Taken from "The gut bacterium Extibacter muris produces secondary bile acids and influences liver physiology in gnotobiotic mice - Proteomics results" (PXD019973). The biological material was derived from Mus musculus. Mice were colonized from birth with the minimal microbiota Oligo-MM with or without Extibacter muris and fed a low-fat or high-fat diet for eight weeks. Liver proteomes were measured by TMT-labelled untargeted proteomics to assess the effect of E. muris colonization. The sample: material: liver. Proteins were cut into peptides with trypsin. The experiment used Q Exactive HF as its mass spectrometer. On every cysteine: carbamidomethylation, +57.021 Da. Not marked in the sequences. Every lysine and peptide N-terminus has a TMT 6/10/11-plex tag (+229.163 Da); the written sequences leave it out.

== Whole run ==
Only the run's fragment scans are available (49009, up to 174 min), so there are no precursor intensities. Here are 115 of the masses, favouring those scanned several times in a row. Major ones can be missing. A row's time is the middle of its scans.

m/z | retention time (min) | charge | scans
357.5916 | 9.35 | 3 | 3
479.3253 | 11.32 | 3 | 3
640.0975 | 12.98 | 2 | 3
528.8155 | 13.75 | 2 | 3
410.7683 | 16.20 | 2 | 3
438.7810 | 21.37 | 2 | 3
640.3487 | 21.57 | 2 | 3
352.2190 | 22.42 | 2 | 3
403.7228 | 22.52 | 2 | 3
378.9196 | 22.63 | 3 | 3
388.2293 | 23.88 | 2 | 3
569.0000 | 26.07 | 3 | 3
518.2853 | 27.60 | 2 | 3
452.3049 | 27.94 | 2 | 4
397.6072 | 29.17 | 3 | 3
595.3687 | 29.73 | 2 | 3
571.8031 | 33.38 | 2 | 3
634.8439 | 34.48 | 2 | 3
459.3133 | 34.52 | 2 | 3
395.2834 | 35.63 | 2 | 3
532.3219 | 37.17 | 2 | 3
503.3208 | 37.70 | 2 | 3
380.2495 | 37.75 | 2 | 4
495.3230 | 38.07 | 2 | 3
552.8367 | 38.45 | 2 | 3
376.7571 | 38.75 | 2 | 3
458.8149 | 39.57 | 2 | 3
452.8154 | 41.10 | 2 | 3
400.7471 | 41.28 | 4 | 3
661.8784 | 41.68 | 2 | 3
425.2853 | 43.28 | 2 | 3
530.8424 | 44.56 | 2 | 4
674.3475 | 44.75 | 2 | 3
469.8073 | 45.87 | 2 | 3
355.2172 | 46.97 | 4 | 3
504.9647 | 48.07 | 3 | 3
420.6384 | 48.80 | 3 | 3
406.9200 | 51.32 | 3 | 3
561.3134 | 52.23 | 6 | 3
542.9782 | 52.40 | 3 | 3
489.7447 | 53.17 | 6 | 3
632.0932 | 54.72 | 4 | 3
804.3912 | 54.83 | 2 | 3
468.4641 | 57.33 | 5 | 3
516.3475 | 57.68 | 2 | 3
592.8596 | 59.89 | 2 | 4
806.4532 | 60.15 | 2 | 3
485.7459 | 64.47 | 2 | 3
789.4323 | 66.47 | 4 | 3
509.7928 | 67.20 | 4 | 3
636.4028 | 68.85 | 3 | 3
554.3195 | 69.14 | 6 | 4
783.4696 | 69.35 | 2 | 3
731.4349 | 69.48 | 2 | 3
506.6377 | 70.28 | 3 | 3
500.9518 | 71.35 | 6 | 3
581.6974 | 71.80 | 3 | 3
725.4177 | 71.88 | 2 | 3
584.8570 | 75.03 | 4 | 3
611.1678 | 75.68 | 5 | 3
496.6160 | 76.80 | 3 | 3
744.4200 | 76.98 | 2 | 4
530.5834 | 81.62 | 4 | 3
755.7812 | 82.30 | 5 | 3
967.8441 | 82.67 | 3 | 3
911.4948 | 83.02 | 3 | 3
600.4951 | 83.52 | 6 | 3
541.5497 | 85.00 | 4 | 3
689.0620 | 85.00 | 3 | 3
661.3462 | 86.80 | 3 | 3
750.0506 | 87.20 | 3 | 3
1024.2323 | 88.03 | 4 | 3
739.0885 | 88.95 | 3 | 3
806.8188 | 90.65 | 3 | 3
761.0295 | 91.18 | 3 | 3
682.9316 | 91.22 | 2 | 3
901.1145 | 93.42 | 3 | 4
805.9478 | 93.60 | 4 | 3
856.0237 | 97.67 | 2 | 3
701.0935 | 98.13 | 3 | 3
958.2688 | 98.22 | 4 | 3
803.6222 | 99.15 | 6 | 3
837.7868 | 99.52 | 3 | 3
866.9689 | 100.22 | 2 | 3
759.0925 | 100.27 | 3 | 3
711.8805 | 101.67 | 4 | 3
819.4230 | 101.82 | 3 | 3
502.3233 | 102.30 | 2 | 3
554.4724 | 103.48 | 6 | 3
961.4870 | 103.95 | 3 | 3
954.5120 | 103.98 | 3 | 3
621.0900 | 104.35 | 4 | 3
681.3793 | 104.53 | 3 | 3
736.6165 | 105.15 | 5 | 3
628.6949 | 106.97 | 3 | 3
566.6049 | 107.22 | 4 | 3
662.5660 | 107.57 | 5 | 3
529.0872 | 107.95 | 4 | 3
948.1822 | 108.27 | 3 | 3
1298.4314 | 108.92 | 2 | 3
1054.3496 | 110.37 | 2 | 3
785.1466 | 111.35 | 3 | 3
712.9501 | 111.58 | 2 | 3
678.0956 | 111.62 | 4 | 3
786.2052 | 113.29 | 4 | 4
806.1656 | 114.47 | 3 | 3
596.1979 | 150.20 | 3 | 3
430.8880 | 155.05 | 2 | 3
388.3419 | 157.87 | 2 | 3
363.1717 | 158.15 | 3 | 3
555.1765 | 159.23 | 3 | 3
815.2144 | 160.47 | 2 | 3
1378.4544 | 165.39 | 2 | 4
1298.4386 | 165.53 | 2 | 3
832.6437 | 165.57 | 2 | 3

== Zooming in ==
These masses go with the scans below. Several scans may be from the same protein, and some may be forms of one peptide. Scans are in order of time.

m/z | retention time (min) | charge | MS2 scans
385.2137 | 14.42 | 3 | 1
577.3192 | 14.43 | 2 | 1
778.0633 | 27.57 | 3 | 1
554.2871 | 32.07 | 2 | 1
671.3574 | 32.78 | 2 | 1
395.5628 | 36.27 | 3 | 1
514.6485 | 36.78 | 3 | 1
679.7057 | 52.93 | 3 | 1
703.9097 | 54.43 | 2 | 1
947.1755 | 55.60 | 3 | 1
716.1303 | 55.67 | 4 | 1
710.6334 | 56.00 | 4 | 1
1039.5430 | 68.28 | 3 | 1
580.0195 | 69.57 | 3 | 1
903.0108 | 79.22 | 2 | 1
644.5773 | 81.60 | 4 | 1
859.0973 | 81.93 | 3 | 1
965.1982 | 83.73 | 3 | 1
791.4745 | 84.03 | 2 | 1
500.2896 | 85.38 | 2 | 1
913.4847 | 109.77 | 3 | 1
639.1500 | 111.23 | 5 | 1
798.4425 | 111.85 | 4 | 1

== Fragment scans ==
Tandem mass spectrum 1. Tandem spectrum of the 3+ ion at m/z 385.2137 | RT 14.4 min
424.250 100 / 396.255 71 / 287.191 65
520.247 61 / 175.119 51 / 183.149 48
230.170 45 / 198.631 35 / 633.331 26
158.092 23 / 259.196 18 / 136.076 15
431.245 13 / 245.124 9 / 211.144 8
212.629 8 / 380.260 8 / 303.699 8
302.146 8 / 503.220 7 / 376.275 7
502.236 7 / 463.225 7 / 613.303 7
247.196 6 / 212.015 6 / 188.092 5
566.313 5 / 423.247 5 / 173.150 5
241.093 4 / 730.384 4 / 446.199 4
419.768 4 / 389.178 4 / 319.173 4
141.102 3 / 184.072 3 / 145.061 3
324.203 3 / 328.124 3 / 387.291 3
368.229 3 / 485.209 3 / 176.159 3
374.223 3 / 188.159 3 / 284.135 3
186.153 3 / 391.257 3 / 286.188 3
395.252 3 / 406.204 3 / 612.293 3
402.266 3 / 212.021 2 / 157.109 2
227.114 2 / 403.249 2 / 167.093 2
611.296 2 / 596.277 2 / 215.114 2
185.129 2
Peptide candidates:
1. GHPLGGSGSR	99%
Peaks accounted for:
y1: 175.119
y3: 319.173
y4: 406.204
y5: 463.225
y6: 520.247
y7: 633.331
y8: 730.384
b1: 287.191
b2: 424.250
b2²⁺: 212.629
y1-H2O: 157.109
y1-NH3: 158.092
y2-NH3: 245.124
y3-NH3: 302.146
y4-NH3: 389.178
y5-NH3: 446.199
y6-H2O: 502.236
y6-NH3: 503.220
a1: 259.196
a2: 396.255
internal GS: 145.061
internal PL-CO: 183.149
internal PL: 211.144
cleaved tag: 230.170

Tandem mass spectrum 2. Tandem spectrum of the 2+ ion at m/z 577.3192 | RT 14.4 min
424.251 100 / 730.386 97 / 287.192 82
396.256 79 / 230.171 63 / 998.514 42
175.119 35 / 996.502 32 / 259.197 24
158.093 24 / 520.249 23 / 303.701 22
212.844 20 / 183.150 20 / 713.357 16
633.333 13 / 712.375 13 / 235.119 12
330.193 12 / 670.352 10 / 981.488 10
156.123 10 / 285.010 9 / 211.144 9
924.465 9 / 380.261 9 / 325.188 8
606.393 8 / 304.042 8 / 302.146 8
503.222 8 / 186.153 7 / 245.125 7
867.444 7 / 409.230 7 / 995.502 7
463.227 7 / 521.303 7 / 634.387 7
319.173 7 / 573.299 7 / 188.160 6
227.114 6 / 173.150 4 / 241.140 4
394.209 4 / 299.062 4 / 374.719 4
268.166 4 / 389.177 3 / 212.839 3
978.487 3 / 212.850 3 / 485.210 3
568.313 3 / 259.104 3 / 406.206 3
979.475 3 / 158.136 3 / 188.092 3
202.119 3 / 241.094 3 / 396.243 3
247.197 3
The same neutral mass as scan 1, in a different charge state and at about the same time. The peaks in common include scan 1's b2, y1, y3, y4, y5, y6, y7 and y8.
Peptide candidates:
1. GHPLGGSGSR	99%
Peaks accounted for:
y1: 175.119
y3: 319.173
y4: 406.206
y5: 463.227
y6: 520.249
y7: 633.333
y8: 730.386
y9: 867.444
b1: 287.192
b2: 424.251
b3: 521.303
b4: 634.387
b6²⁺: 374.719
y1-NH3: 158.093
y2-NH3: 245.125
y3-NH3: 302.146
y4-NH3: 389.177
y6-NH3: 503.222
y8-H2O: 712.375
y8-NH3: 713.357
b7-H2O²⁺: 409.230
a1: 259.197
a2: 396.256
a4: 606.393
parent-H2O²⁺: 568.313
internal PL-CO: 183.150
internal PL: 211.144
internal HP: 235.119
internal GGSG: 259.104
internal PLG: 268.166
internal PLGG: 325.188
cleaved tag: 230.171

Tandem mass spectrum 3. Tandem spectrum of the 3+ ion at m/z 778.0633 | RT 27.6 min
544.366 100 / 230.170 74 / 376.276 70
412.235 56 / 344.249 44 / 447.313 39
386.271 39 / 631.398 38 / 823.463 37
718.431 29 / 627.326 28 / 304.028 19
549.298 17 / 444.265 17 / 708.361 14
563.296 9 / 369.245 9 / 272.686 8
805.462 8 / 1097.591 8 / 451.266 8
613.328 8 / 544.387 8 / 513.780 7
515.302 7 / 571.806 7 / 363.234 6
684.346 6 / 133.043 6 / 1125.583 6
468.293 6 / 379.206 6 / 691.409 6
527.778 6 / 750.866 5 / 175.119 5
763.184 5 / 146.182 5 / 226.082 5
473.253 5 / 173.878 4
Peptide candidates:
1. RPPQDGSSAQNCSSSPAK	99%
Peaks accounted for:
y1: 376.276
y2: 447.313
y3: 544.366
y3²⁺: 272.686
y4: 631.398
y5: 718.431
y6: 805.462
b1: 386.271
b5: 823.463
b5²⁺: 412.235
b8²⁺: 527.778
b9: 1125.583
b9²⁺: 563.296
b10²⁺: 627.326
b11²⁺: 684.346
b4-NH3: 691.409
a9: 1097.591
imm C(cam): 133.043
cleaved tag: 230.170

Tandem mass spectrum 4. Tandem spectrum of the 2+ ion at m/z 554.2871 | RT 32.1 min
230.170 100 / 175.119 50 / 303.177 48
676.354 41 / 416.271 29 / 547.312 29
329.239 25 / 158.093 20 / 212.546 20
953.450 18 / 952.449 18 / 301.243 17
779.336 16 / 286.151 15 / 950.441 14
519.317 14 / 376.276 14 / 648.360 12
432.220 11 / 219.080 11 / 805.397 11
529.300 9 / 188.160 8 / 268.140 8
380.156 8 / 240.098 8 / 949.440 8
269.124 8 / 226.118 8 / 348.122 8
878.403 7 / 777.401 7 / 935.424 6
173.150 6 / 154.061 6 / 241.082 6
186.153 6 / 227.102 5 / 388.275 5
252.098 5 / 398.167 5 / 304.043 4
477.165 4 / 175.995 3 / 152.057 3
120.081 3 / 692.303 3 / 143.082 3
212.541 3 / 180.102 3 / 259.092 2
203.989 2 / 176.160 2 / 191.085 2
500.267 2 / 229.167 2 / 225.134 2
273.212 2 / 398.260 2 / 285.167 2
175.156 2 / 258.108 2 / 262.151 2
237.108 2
Peptide candidates:
1. VSMEEQR	99%
Peaks accounted for:
y1: 175.119
y2: 303.177
y3: 432.220
y5: 692.303
y6: 779.336
b1: 329.239
b2: 416.271
b3: 547.312
b4: 676.354
b5: 805.397
y1-NH3: 158.093
y2-H2O: 285.167
y2-NH3: 286.151
b2-H2O: 398.260
b3-H2O: 529.300
a1: 301.243
a2: 388.275
a3: 519.317
a4: 648.360
a5: 777.401
internal SM-CO: 191.085
internal SM: 219.080
internal EQ-H2O: 240.098
internal EE-H2O: 241.082
internal EQ: 258.108
internal EE: 259.092
internal SME: 348.122
internal SMEE: 477.165
cleaved tag: 230.170

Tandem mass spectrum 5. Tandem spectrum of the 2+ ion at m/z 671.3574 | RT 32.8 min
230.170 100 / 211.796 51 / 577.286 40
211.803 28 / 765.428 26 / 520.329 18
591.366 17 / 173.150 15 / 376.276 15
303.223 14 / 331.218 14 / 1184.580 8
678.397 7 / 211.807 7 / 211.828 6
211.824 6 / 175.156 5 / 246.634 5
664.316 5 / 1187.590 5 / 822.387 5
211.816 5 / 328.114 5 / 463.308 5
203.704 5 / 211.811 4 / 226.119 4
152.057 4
Peptide candidates:
1. TMDSSAGSK	99%
Peaks accounted for:
y1: 376.276
y2: 463.308
y3: 520.329
y4: 591.366
y5: 678.397
y6: 765.428
b1: 331.218
b3: 577.286
b4: 664.316
b6: 822.387
a1: 303.223
cleaved tag: 230.170

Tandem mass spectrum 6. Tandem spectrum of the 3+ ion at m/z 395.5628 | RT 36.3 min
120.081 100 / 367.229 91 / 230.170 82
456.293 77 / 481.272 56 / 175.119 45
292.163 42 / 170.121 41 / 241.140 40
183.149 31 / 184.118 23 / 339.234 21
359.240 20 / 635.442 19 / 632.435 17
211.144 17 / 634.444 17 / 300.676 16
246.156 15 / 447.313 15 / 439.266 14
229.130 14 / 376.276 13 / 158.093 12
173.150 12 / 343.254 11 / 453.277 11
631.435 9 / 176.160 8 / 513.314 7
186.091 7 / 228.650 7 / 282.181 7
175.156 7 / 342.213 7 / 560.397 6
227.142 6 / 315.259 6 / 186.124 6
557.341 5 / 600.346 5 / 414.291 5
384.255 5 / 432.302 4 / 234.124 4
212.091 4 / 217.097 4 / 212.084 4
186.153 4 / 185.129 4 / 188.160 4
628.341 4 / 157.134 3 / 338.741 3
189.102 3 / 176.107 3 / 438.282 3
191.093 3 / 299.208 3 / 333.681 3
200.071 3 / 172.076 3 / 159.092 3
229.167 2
Peptide candidates:
1. HNFTPLAR	99%
Peaks accounted for:
y1: 175.119
y2: 246.156
y3: 359.240
y4: 456.293
y4²⁺: 228.650
y5: 557.341
b1: 367.229
b1²⁺: 184.118
b2: 481.272
b2²⁺: 241.140
b3: 628.341
y1-NH3: 158.093
y2-NH3: 229.130
y3-NH3: 342.213
y4-H2O: 438.282
y4-NH3: 439.266
a1: 339.234
a2: 453.277
a3: 600.346
internal LA-CO: 157.134
internal PL-CO: 183.149
internal LA: 185.129
internal PL: 211.144
internal PLA: 282.181
imm F: 120.081
cleaved tag: 230.170

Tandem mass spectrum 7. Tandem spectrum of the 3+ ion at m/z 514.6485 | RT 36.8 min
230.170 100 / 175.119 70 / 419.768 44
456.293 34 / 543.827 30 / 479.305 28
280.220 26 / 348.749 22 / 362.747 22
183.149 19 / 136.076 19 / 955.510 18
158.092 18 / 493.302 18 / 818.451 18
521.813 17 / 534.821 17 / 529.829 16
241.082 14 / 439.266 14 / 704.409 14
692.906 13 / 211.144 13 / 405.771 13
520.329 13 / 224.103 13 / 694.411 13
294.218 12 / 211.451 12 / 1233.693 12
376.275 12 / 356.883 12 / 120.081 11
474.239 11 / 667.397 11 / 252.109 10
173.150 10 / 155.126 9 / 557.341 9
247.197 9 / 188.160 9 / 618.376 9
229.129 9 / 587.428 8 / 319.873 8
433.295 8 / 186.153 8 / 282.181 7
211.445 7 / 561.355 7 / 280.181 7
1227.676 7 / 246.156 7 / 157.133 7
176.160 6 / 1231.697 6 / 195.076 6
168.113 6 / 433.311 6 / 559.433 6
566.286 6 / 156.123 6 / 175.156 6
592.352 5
Relative to scan 6, this peptide measures about 357.26 Da heavier. Shared peaks include that scan's y1, y2, y4 and y5. Moved by the same mass, divided by the ion's charge: scan 6's b1²⁺ to 362.747 (b2²⁺ here), b2²⁺ to 419.768 (b3²⁺ here).
Peptide candidates:
1. KHNFTPLAR	99%
Peaks accounted for:
y1: 175.119
y2: 246.156
y4: 456.293
y5: 557.341
y6: 704.409
y7: 818.451
y8: 955.510
b1: 587.428
b1²⁺: 294.218
b2²⁺: 362.747
b3²⁺: 419.768
b4²⁺: 493.302
b5²⁺: 543.827
b6²⁺: 592.352
y1-NH3: 158.092
y2-NH3: 229.129
y4-NH3: 439.266
b5-H2O²⁺: 534.821
a1: 559.433
internal PLA: 282.181
imm F: 120.081
cleaved tag: 230.170

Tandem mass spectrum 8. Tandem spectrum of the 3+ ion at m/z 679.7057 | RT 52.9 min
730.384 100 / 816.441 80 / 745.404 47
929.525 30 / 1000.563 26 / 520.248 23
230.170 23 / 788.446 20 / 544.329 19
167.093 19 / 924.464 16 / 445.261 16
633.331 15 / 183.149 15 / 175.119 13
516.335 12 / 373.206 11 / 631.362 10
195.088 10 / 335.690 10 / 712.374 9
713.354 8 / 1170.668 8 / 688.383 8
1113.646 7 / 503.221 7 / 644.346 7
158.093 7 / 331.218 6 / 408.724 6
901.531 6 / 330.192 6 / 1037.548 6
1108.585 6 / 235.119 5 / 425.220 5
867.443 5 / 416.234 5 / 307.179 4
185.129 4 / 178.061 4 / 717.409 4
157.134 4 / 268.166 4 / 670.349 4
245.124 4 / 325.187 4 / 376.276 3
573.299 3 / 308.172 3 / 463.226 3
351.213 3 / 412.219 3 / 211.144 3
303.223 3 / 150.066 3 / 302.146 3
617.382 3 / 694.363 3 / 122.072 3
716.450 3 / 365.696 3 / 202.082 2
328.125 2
Compared with scan 2, this peptide measures about 883.47 Da heavier. The peaks in common include scan 2's y1, y5, y6, y7, y8 and y9. Moved by the same mass: that scan's b1 to 1170.668 (b11 here).
Peptide candidates:
1. TNVSGGAIALGHPLGGSGSR	99%
Peaks accounted for:
y1: 175.119
y5: 463.226
y6: 520.248
y7: 633.331
y8: 730.384
y8²⁺: 365.696
y9: 867.443
y10: 924.464
y11: 1037.548
y12: 1108.585
b1: 331.218
b2: 445.261
b3: 544.329
b4: 631.362
b5: 688.383
b6: 745.404
b7: 816.441
b8: 929.525
b9: 1000.563
b10: 1113.646
b11: 1170.668
y1-NH3: 158.093
y2-NH3: 245.124
y3-NH3: 302.146
y6-NH3: 503.221
y8-H2O: 712.374
y8-NH3: 713.354
y9-H2O²⁺: 425.220
a1: 303.223
a3: 516.335
a6: 717.409
a7: 788.446
a8: 901.531
internal AI-CO: 157.134
internal GH-CO: 167.093
internal PL-CO: 183.149
internal AI: 185.129
internal GH: 195.088
internal SGG: 202.082
internal PL: 211.144
internal HP: 235.119
internal PLG: 268.166
internal LGH: 308.172
internal PLGG: 325.187
internal PLGGS: 412.219
cleaved tag: 230.170

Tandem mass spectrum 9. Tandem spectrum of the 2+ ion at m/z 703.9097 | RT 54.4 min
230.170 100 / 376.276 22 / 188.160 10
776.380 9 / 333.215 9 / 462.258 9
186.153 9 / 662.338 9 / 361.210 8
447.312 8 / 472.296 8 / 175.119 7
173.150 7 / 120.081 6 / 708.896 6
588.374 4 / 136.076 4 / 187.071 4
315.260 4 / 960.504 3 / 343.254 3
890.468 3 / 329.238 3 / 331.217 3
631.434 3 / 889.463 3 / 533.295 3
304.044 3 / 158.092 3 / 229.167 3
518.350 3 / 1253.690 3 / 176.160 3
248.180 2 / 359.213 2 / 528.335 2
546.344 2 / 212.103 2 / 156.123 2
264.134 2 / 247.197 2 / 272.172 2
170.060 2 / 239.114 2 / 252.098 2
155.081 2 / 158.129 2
Peptide candidates:
1. MTAENLAAK	99%
Peaks accounted for:
y1: 376.276
y2: 447.312
y3: 518.350
y4: 631.434
b1: 361.210
b2: 462.258
b3: 533.295
b4: 662.338
b5: 776.380
b6: 889.463
b7: 960.504
a1: 333.215
cleaved tag: 230.170
b6 isotope: 890.468

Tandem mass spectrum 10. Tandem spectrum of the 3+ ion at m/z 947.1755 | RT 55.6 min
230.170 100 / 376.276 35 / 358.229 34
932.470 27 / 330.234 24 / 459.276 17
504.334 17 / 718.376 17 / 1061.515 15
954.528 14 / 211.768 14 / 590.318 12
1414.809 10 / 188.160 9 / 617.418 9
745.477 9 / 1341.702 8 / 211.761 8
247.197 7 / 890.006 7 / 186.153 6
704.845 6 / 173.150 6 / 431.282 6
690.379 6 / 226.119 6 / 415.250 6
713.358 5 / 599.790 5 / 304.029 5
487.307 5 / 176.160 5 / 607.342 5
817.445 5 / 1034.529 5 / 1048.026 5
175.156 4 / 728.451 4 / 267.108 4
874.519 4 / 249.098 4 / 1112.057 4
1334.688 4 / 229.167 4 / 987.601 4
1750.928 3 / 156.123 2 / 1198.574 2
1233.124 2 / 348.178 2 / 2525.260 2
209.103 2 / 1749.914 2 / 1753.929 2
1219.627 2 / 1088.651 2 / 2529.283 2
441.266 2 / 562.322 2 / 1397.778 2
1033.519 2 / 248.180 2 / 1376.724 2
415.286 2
Peptide candidates:
1. QTMQVDEHARPQTTLEQLQK	99%
Peaks accounted for:
y1: 376.276
y2: 504.334
y3: 617.418
y4: 745.477
y5: 874.519
y6: 987.601
y7: 1088.651
y10: 1414.809
y13²⁺: 890.006
y14²⁺: 954.528
b1: 358.229
b2: 459.276
b3: 590.318
b4: 718.376
b5: 817.445
b6: 932.470
b7: 1061.515
b8: 1198.574
b8²⁺: 599.790
b10²⁺: 713.358
b16²⁺: 1048.026
b17²⁺: 1112.057
y2-NH3: 487.307
y4-NH3: 728.451
y10-NH3: 1397.778
b2-H2O: 441.266
b10-NH3²⁺: 704.845
a1: 330.234
a2: 431.282
a3: 562.322
a4: 690.379
a7: 1033.519
internal HA: 209.103
internal PQ: 226.119
internal EH-H2O: 249.098
internal EH: 267.108
cleaved tag: 230.170

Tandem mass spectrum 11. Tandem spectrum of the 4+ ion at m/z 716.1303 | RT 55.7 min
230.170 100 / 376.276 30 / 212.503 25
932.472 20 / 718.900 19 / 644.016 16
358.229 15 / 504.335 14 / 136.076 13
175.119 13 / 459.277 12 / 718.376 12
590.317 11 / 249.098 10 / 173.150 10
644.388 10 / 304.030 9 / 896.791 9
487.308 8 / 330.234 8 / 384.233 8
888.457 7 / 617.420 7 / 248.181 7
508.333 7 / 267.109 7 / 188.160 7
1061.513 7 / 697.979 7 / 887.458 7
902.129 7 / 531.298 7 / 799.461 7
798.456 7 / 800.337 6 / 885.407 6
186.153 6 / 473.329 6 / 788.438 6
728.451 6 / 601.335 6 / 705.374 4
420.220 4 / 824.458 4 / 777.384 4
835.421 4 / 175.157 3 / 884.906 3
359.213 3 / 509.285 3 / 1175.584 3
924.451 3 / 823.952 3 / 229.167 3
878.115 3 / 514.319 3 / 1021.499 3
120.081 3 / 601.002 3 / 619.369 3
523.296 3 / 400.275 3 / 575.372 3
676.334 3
Against scan 10, the neutral mass is about 21.99 Da heavier. Shared peaks include scan 10's b2, b3, b4, b6, b7, y1, y2 and y3.
Peptide candidates:
1. QTMQVDEHARPQTTLEQLQK, carrying a sodium ion in place of a proton (+21.982 Da) at an undetermined site	90%
Peaks accounted for:
y1: 376.276
y2: 504.335
y3: 617.420
y10²⁺: 718.900
y13³⁺: 601.002
y14³⁺: 644.016
b1: 358.229
b2: 459.277
b3: 590.317
b4: 718.376
b6: 932.472
b7: 1061.513
y2-NH3: 487.308
y4-NH3: 728.451
y11-NH3²⁺: 788.438
y12-NH3²⁺: 823.952
a1: 330.234
cleaved tag: 230.170
y13³⁺ isotope: 601.335
y12-NH3²⁺ isotope: 824.458

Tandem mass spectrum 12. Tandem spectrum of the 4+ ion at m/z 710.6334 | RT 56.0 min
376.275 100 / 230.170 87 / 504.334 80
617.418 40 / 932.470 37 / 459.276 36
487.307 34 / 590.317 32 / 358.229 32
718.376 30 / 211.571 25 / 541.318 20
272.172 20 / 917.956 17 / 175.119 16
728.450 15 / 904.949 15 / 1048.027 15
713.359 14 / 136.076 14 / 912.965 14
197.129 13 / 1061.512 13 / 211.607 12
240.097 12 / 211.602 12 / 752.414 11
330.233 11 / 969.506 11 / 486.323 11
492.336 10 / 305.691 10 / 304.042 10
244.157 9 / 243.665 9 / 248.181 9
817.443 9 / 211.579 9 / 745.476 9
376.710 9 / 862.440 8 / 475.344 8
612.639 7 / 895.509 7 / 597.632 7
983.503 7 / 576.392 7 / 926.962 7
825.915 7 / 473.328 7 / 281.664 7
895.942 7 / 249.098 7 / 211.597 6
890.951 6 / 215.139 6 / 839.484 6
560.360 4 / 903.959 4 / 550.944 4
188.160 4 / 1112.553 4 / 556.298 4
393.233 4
Same neutral mass as scan 10, in a different charge state and at about the same time. Recurring here: scan 10's b6, b7, b10²⁺, b16²⁺, y1, y2, y3 and y4.
Peptide candidates:
1. QTMQVDEHARPQTTLEQLQK	99%
Peaks accounted for:
y1: 376.275
y2: 504.334
y3: 617.418
y4: 745.476
b1: 358.229
b2: 459.276
b3: 590.317
b4: 718.376
b5: 817.443
b6: 932.470
b7: 1061.512
b10²⁺: 713.359
b12²⁺: 825.915
b12³⁺: 550.944
b14²⁺: 926.962
b15²⁺: 983.503
b16²⁺: 1048.027
y2-H2O: 486.323
y2-NH3: 487.307
y2-NH3²⁺: 244.157
y4-NH3: 728.450
b14-H2O²⁺: 917.956
a1: 330.233
internal TL-H2O: 197.129
internal TL: 215.139
cleaved tag: 230.170

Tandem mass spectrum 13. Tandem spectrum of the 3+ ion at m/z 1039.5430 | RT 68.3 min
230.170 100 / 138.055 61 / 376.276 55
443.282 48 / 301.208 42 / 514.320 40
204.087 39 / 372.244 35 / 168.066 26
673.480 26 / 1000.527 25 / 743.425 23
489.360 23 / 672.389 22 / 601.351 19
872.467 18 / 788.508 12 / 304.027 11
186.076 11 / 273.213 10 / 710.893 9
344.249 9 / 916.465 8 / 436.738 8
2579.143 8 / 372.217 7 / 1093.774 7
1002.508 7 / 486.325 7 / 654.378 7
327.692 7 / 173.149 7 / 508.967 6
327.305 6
Peptide candidates:
1. AAAASAAEAGIATPGTEGERDSDDALLK	99%
Peaks accounted for:
y1: 376.276
y2: 489.360
y4: 673.480
y5: 788.508
y15²⁺: 916.465
y17²⁺: 1002.508
b1: 301.208
b2: 372.244
b3: 443.282
b4: 514.320
b5: 601.351
b6: 672.389
b7: 743.425
b8: 872.467
b10: 1000.527
b6-H2O: 654.378
a1: 273.213
a2: 344.249
a4: 486.325
cleaved tag: 230.170

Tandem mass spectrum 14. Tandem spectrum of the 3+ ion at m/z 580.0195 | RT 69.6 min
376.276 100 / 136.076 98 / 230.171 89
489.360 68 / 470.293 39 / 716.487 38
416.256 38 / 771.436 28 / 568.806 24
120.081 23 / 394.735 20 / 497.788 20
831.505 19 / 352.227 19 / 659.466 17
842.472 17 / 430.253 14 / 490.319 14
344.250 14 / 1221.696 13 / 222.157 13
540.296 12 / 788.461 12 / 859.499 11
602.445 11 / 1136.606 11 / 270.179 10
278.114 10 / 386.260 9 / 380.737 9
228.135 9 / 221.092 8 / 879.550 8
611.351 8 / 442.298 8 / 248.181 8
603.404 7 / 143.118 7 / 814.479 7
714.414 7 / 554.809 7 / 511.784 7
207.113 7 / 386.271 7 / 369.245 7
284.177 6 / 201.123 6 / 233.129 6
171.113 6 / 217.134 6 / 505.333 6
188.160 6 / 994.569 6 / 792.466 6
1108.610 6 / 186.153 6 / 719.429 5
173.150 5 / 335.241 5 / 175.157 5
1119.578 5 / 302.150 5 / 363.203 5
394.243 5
Peptide candidates:
1. RTPFGAYGGLLK	99%
Peaks accounted for:
y1: 376.276
y2: 489.360
y3: 602.445
y4: 659.466
y5: 716.487
y6: 879.550
b1: 386.271
b5: 788.461
b5²⁺: 394.735
b6: 859.499
b6²⁺: 430.253
b7²⁺: 511.784
b8²⁺: 540.296
b9: 1136.606
b9²⁺: 568.806
b2-NH3: 470.293
b3-NH3²⁺: 284.177
b4-NH3: 714.414
b5-NH3: 771.436
b6-NH3: 842.472
b9-NH3: 1119.578
a6: 831.505
a9: 1108.610
internal GL-CO: 143.118
internal GL: 171.113
internal YG: 221.092
internal GGL: 228.135
internal YGG: 278.114
internal PFG: 302.150
imm F: 120.081
imm Y: 136.076
cleaved tag: 230.171

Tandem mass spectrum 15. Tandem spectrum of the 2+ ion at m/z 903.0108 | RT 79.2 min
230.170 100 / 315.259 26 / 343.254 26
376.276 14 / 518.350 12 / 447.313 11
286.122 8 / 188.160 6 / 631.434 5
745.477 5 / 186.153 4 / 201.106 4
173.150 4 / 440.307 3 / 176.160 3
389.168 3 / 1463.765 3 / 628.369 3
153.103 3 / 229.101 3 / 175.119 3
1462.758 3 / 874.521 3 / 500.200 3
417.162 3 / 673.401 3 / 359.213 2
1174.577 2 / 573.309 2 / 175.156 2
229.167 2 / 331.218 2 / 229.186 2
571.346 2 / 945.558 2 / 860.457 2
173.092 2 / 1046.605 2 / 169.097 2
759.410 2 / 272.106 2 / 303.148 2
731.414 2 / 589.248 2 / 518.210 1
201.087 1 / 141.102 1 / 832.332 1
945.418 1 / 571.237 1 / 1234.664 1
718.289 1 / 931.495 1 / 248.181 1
Relative to scan 9, this peptide measures about 398.20 Da heavier. Recurring here: that scan's y1, y2, y3 and y4. Shifted by that mass: that scan's b1 to 759.410 (b5 here), b2 to 860.457 (b6 here), b3 to 931.495 (b7 here), b5 to 1174.577 (b9 here).
Peptide candidates:
1. LPMGMTAENLAAK	99%
Peaks accounted for:
y1: 376.276
y2: 447.313
y3: 518.350
y4: 631.434
y5: 745.477
y6: 874.521
y7: 945.558
y8: 1046.605
y10: 1234.664
y12: 1462.758
b1: 343.254
b2: 440.307
b3: 571.346
b4: 628.369
b5: 759.410
b6: 860.457
b7: 931.495
b9: 1174.577
a1: 315.259
a5: 731.414
internal TA: 173.092
internal AE: 201.087
internal PM-CO: 201.106
internal PM: 229.101
internal PMG: 286.122
internal PMGM: 417.162
internal PMGMT: 518.210
internal PMGMTA: 589.248
cleaved tag: 230.170
y12 isotope: 1463.765

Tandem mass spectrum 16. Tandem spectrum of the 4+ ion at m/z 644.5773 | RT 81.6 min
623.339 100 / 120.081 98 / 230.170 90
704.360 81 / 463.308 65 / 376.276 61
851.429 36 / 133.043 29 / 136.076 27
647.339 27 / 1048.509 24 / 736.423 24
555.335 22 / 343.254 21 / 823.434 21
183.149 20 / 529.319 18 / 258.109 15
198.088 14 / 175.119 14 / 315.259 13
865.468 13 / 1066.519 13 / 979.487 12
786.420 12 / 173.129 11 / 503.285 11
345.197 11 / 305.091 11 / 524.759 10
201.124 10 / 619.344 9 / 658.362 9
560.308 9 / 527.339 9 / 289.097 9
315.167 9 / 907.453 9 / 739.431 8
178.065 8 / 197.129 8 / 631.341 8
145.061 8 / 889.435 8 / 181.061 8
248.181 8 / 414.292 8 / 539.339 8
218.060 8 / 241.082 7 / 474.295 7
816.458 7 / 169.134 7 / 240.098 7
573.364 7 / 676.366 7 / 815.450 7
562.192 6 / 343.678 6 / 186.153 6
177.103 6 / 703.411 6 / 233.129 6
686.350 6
Peptide candidates:
1. LCGSGFQSIVSGCQEICSK	90%
Peaks accounted for:
y1: 376.276
y2: 463.308
y3: 623.339
y4: 736.423
y5: 865.468
b1: 343.254
b2: 503.285
b3: 560.308
b4: 647.339
b5: 704.360
b6: 851.429
b7: 979.487
b8: 1066.519
b5-H2O: 686.350
b8-H2O: 1048.509
a1: 315.259
a4: 619.344
a5: 676.366
a6: 823.434
internal GS: 145.061
internal SI-CO: 173.129
internal SI: 201.124
internal CG: 218.060
internal QE-H2O: 240.098
internal QE: 258.109
internal CQ: 289.097
internal CGS: 305.091
imm F: 120.081
imm C(cam): 133.043
cleaved tag: 230.170

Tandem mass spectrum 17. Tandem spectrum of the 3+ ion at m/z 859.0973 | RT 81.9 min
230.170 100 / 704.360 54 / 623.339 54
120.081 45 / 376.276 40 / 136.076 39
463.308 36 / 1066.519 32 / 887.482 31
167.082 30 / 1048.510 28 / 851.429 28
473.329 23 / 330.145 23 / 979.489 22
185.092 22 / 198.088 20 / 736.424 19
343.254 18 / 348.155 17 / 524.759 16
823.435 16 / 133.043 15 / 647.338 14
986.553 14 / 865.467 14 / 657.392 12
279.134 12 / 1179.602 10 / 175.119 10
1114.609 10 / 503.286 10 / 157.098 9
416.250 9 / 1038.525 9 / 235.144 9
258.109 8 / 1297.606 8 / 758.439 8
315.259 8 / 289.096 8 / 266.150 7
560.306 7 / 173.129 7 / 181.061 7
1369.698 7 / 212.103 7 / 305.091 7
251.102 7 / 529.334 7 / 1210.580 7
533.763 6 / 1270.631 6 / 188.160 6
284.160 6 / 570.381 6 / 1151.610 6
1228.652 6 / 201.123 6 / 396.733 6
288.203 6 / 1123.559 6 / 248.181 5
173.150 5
Same neutral mass as scan 16, in a different charge state and at about the same time. The peaks in common include that scan's b6, b7, b8, y1, y2, y3, y4 and y5.
Peptide candidates:
1. LCGSGFQSIVSGCQEICSK	99%
Peaks accounted for:
y1: 376.276
y2: 463.308
y3: 623.339
y4: 736.424
y5: 865.467
y8: 1210.580
y9: 1297.606
b1: 343.254
b2: 503.286
b3: 560.306
b4: 647.338
b5: 704.360
b6: 851.429
b7: 979.489
b8: 1066.519
b9: 1179.602
b8-H2O: 1048.510
a1: 315.259
a6: 823.435
a8: 1038.525
a9: 1151.610
internal SI-CO: 173.129
internal SI: 201.123
internal QE: 258.109
internal CQ: 289.096
internal CGS: 305.091
imm F: 120.081
imm C(cam): 133.043
cleaved tag: 230.170

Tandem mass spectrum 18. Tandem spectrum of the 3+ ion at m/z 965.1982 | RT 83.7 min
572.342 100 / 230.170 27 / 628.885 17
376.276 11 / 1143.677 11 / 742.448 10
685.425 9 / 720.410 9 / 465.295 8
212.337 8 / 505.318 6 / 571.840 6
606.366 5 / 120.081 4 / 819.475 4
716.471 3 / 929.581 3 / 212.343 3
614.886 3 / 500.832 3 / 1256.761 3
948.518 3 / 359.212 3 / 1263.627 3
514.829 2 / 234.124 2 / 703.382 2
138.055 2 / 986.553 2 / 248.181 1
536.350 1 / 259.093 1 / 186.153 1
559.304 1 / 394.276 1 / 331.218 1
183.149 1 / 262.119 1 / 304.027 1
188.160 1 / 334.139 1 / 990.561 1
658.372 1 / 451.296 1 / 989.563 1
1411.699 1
Peptide candidates:
1. EKVNVDIINFGEEEVNTEK	99%
Peaks accounted for:
y1: 376.276
y2: 505.318
y3: 606.366
y4: 720.410
y5: 819.475
y6: 948.518
y9: 1263.627
b1: 359.212
b2: 716.471
b4: 929.581
b4²⁺: 465.295
b5²⁺: 514.829
b6: 1143.677
b6²⁺: 572.342
b7: 1256.761
b7²⁺: 628.885
b8²⁺: 685.425
b9²⁺: 742.448
y4-NH3: 703.382
a1: 331.218
internal NF-CO: 234.124
internal EE: 259.093
internal NF: 262.119
internal FGE: 334.139
imm F: 120.081
cleaved tag: 230.170

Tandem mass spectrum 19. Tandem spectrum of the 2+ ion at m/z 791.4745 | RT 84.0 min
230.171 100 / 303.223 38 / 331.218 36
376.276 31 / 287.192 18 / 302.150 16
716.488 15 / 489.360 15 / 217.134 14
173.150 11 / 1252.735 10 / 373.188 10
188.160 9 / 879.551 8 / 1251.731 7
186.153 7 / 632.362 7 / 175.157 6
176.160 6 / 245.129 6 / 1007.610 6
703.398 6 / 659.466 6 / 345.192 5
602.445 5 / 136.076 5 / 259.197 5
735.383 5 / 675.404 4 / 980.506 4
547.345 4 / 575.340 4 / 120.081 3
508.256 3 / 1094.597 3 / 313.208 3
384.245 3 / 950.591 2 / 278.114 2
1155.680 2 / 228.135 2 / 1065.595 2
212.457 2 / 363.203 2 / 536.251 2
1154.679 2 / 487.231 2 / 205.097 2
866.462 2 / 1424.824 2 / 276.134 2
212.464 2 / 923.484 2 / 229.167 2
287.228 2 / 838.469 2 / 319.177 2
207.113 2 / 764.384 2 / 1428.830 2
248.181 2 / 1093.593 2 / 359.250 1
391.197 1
Relative to scan 14, this peptide measures about 156.10 Da lighter. Recurring here: scan 14's y1, y2, y3, y4, y5 and y6. Moved by the same mass: scan 14's b5 to 632.362 (b4 here), b6 to 703.398 (b5 here), b9 to 980.506 (b8 here).
Peptide candidates:
1. TPFGAYGGLLK	99%
Peaks accounted for:
y1: 376.276
y2: 489.360
y3: 602.445
y4: 659.466
y5: 716.488
y6: 879.551
y7: 950.591
y8: 1007.610
y9: 1154.679
y10: 1251.731
b1: 331.218
b3: 575.340
b4: 632.362
b5: 703.398
b6: 866.462
b7: 923.484
b8: 980.506
b9: 1093.593
y1-NH3: 359.250
a1: 303.223
a3: 547.345
a5: 675.404
a6: 838.469
a9: 1065.595
internal FG: 205.097
internal PF-CO: 217.134
internal GGL: 228.135
internal PF: 245.129
internal FGA: 276.134
internal YGG: 278.114
internal PFG: 302.150
internal PFGA: 373.188
internal YGGL: 391.197
internal PFGAY: 536.251
imm F: 120.081
imm Y: 136.076
cleaved tag: 230.171
y9 isotope: 1155.680
y10 isotope: 1252.735

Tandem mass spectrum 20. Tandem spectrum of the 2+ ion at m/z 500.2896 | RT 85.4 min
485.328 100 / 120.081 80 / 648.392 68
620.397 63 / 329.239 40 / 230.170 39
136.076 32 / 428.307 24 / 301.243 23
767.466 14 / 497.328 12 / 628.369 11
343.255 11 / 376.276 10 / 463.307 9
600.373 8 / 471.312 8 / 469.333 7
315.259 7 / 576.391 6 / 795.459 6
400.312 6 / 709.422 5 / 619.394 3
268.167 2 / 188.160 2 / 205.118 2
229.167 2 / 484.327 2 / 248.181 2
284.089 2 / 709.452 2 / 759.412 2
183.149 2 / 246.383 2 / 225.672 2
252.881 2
Peptide candidates:
1. VVGYFVS	90%
Peaks accounted for:
y2: 205.118
b1: 329.239
b2: 428.307
b3: 485.328
b4: 648.392
b5: 795.459
a1: 301.243
a2: 400.312
a4: 620.397
a5: 767.466
imm F: 120.081
imm Y: 136.076
cleaved tag: 230.170

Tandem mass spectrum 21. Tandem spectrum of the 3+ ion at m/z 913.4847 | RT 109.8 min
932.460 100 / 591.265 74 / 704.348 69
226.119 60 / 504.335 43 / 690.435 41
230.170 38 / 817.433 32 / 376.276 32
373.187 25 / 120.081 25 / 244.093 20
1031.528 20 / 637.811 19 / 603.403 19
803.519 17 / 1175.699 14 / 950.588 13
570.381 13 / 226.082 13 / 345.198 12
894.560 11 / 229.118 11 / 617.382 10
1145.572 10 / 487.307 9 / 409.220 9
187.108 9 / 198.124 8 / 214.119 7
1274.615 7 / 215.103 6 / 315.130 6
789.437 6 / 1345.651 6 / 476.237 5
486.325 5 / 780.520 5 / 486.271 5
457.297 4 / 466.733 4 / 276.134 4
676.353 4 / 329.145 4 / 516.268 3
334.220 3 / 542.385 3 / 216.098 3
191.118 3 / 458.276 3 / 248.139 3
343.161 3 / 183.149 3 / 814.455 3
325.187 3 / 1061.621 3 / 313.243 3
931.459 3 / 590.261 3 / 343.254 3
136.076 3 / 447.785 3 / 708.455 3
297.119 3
Peptide candidates:
1. DMDLIDVNEAFAPQFLSVQK	99%
Peaks accounted for:
y1: 376.276
y2: 504.335
y3: 603.403
y4: 690.435
y5: 803.519
y6: 950.588
y8: 1175.699
b1: 345.198
b2: 476.237
b3: 591.265
b4: 704.348
b5: 817.433
b6: 932.460
b7: 1031.528
b8: 1145.572
b9: 1274.615
b10: 1345.651
y2-H2O: 486.325
y2-NH3: 487.307
y7-NH3: 1061.621
a4: 676.353
a5: 789.437
internal SV: 187.108
internal PQ-CO: 198.124
internal VN: 214.119
internal DV: 215.103
internal NE-CO: 216.098
internal NE-H2O: 226.082
internal PQ: 226.119
internal DL: 229.118
internal NE: 244.093
internal QF-CO: 248.139
internal QF: 276.134
internal NEA-H2O: 297.119
internal NEA: 315.130
internal DVN: 329.145
internal VNE: 343.161
internal PQF: 373.187
internal PQFL: 486.271
imm F: 120.081
cleaved tag: 230.170

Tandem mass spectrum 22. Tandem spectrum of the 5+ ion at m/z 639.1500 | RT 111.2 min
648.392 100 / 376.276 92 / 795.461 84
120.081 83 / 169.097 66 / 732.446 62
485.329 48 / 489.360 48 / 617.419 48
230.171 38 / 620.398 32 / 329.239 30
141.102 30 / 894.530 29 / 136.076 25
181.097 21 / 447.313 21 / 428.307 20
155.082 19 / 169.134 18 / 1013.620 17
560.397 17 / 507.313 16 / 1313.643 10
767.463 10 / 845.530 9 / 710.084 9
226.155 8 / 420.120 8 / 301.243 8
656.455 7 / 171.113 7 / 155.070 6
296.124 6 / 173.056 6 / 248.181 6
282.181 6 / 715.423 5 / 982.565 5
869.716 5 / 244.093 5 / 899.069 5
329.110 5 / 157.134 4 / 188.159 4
Compared with scan 20, this peptide measures about 2192.15 Da heavier. The peaks in common include that scan's b1, b2, b3, b4 and b5.
Peptide candidates:
1. VVGYFVSGCDPTIMGIGPVPAIN(+0.98)GALK	99%
Peaks accounted for:
y1: 376.276
y2: 489.360
y3: 560.397
y4: 617.419
y5: 732.446
y6: 845.530
y8: 1013.620
y8²⁺: 507.313
b1: 329.239
b2: 428.307
b3: 485.329
b4: 648.392
b5: 795.461
b6: 894.530
b10: 1313.643
y5-NH3: 715.423
a1: 301.243
a4: 620.398
a5: 767.463
internal PA-CO: 141.102
internal GP: 155.082
internal PA: 169.097
internal GI: 171.113
internal N(+0.98)G: 173.056
internal N(+0.98)GA: 244.093
internal PAI: 282.181
internal SGCD: 420.120
imm F: 120.081
imm Y: 136.076
cleaved tag: 230.171

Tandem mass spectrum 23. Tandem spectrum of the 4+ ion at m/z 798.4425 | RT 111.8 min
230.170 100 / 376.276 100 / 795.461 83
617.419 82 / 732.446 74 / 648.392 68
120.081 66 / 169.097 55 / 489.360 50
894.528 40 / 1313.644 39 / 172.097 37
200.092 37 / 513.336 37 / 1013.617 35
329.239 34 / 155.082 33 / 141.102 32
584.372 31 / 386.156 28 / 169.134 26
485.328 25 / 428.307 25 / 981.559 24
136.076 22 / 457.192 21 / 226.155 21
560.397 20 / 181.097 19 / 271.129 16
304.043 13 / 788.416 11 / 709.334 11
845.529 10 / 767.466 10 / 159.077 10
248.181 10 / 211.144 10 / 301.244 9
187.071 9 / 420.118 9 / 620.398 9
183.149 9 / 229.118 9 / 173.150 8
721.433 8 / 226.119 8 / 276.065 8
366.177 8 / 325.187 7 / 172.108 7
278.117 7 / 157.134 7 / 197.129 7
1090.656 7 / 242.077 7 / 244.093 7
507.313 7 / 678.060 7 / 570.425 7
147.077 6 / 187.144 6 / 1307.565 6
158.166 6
Relative to scan 22, this peptide measures about 0.97 Da lighter. The peaks in common include scan 22's b4, b5, b6, b10, y1, y2, y3 and y4.
Peptide candidates:
1. VVGYFVSGCDPTIMGIGPVPAINGALK	90%
Peaks accounted for:
y1: 376.276
y2: 489.360
y3: 560.397
y4: 617.419
b1: 329.239
b2: 428.307
b3: 485.328
b4: 648.392
b5: 795.461
b6: 894.528
b7: 981.559
b10: 1313.644
a1: 301.244
a4: 620.398
a5: 767.466
internal PA-CO: 141.102
internal GP: 155.082
internal PA: 169.097
internal PV-CO: 169.134
internal PV: 197.129
internal CD: 276.065
internal GIGP: 325.187
internal SGCD: 420.118
imm F: 120.081
imm Y: 136.076
cleaved tag: 230.170

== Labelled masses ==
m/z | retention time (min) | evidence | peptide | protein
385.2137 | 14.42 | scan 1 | GHPLGGSGSR | Acaa2
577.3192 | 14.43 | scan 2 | GHPLGGSGSR | Acaa2
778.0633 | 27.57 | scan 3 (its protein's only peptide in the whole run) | RPPQDGSSAQNCSSSPAK | Slc6a12 (rests on one peptide)
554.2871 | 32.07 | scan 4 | VSMEEQR | Psmd4
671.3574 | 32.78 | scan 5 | TMDSSAGSK | Dnaja3
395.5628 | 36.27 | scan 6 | HNFTPLAR | Acaa2
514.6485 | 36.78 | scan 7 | KHNFTPLAR | Acaa2
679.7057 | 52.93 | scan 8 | TNVSGGAIALGHPLGGSGSR | Acaa2
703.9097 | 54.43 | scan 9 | MTAENLAAK | Acaa2
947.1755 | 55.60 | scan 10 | QTMQVDEHARPQTTLEQLQK | Acaa2
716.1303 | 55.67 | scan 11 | QTMQVDEHARPQTTLEQLQK and a sodium ion in place of a proton (+21.982 Da), position not fixed by the fragments | Acaa2
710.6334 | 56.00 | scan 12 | QTMQVDEHARPQTTLEQLQK | Acaa2
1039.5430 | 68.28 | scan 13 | AAAASAAEAGIATPGTEGERDSDDALLK | a variant or close relative of Psmd4
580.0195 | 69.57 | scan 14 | RTPFGAYGGLLK | Acaa2
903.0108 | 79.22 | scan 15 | LPMGMTAENLAAK | Acaa2
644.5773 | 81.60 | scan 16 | LCGSGFQSIVSGCQEICSK | Acaa2
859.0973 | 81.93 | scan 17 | LCGSGFQSIVSGCQEICSK | Acaa2
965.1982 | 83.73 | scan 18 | EKVNVDIINFGEEEVNTEK | Psmd4
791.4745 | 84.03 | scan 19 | TPFGAYGGLLK | Acaa2
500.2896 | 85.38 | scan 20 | VVGYFVS | Acaa2
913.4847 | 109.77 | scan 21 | DMDLIDVNEAFAPQFLSVQK | Acaa2
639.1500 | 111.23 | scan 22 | VVGYFVSGCDPTIMGIGPVPAIN(+0.98)GALK | Acaa2
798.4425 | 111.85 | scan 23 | VVGYFVSGCDPTIMGIGPVPAINGALK | Acaa2

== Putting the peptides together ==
- Scans 1, 2, 6, 7, 8, 9, 10, 11, 12, 14, 15, 16, 17, 19, 20, 21, 22 and 23: 13 peptides of 3-ketoacyl-CoA thiolase, mitochondrial (Acaa2, Q8BWT1). These scans cover residues 14-25, 91-109, 159-171, 215-234, 270-305, 313-332 and 341-360 of its 397 residues.
- Scans 4, 13 and 18: 3 peptides of 26S proteasome non-ATPase regulatory subunit 4 (Psmd4, O35226) or of its close relatives.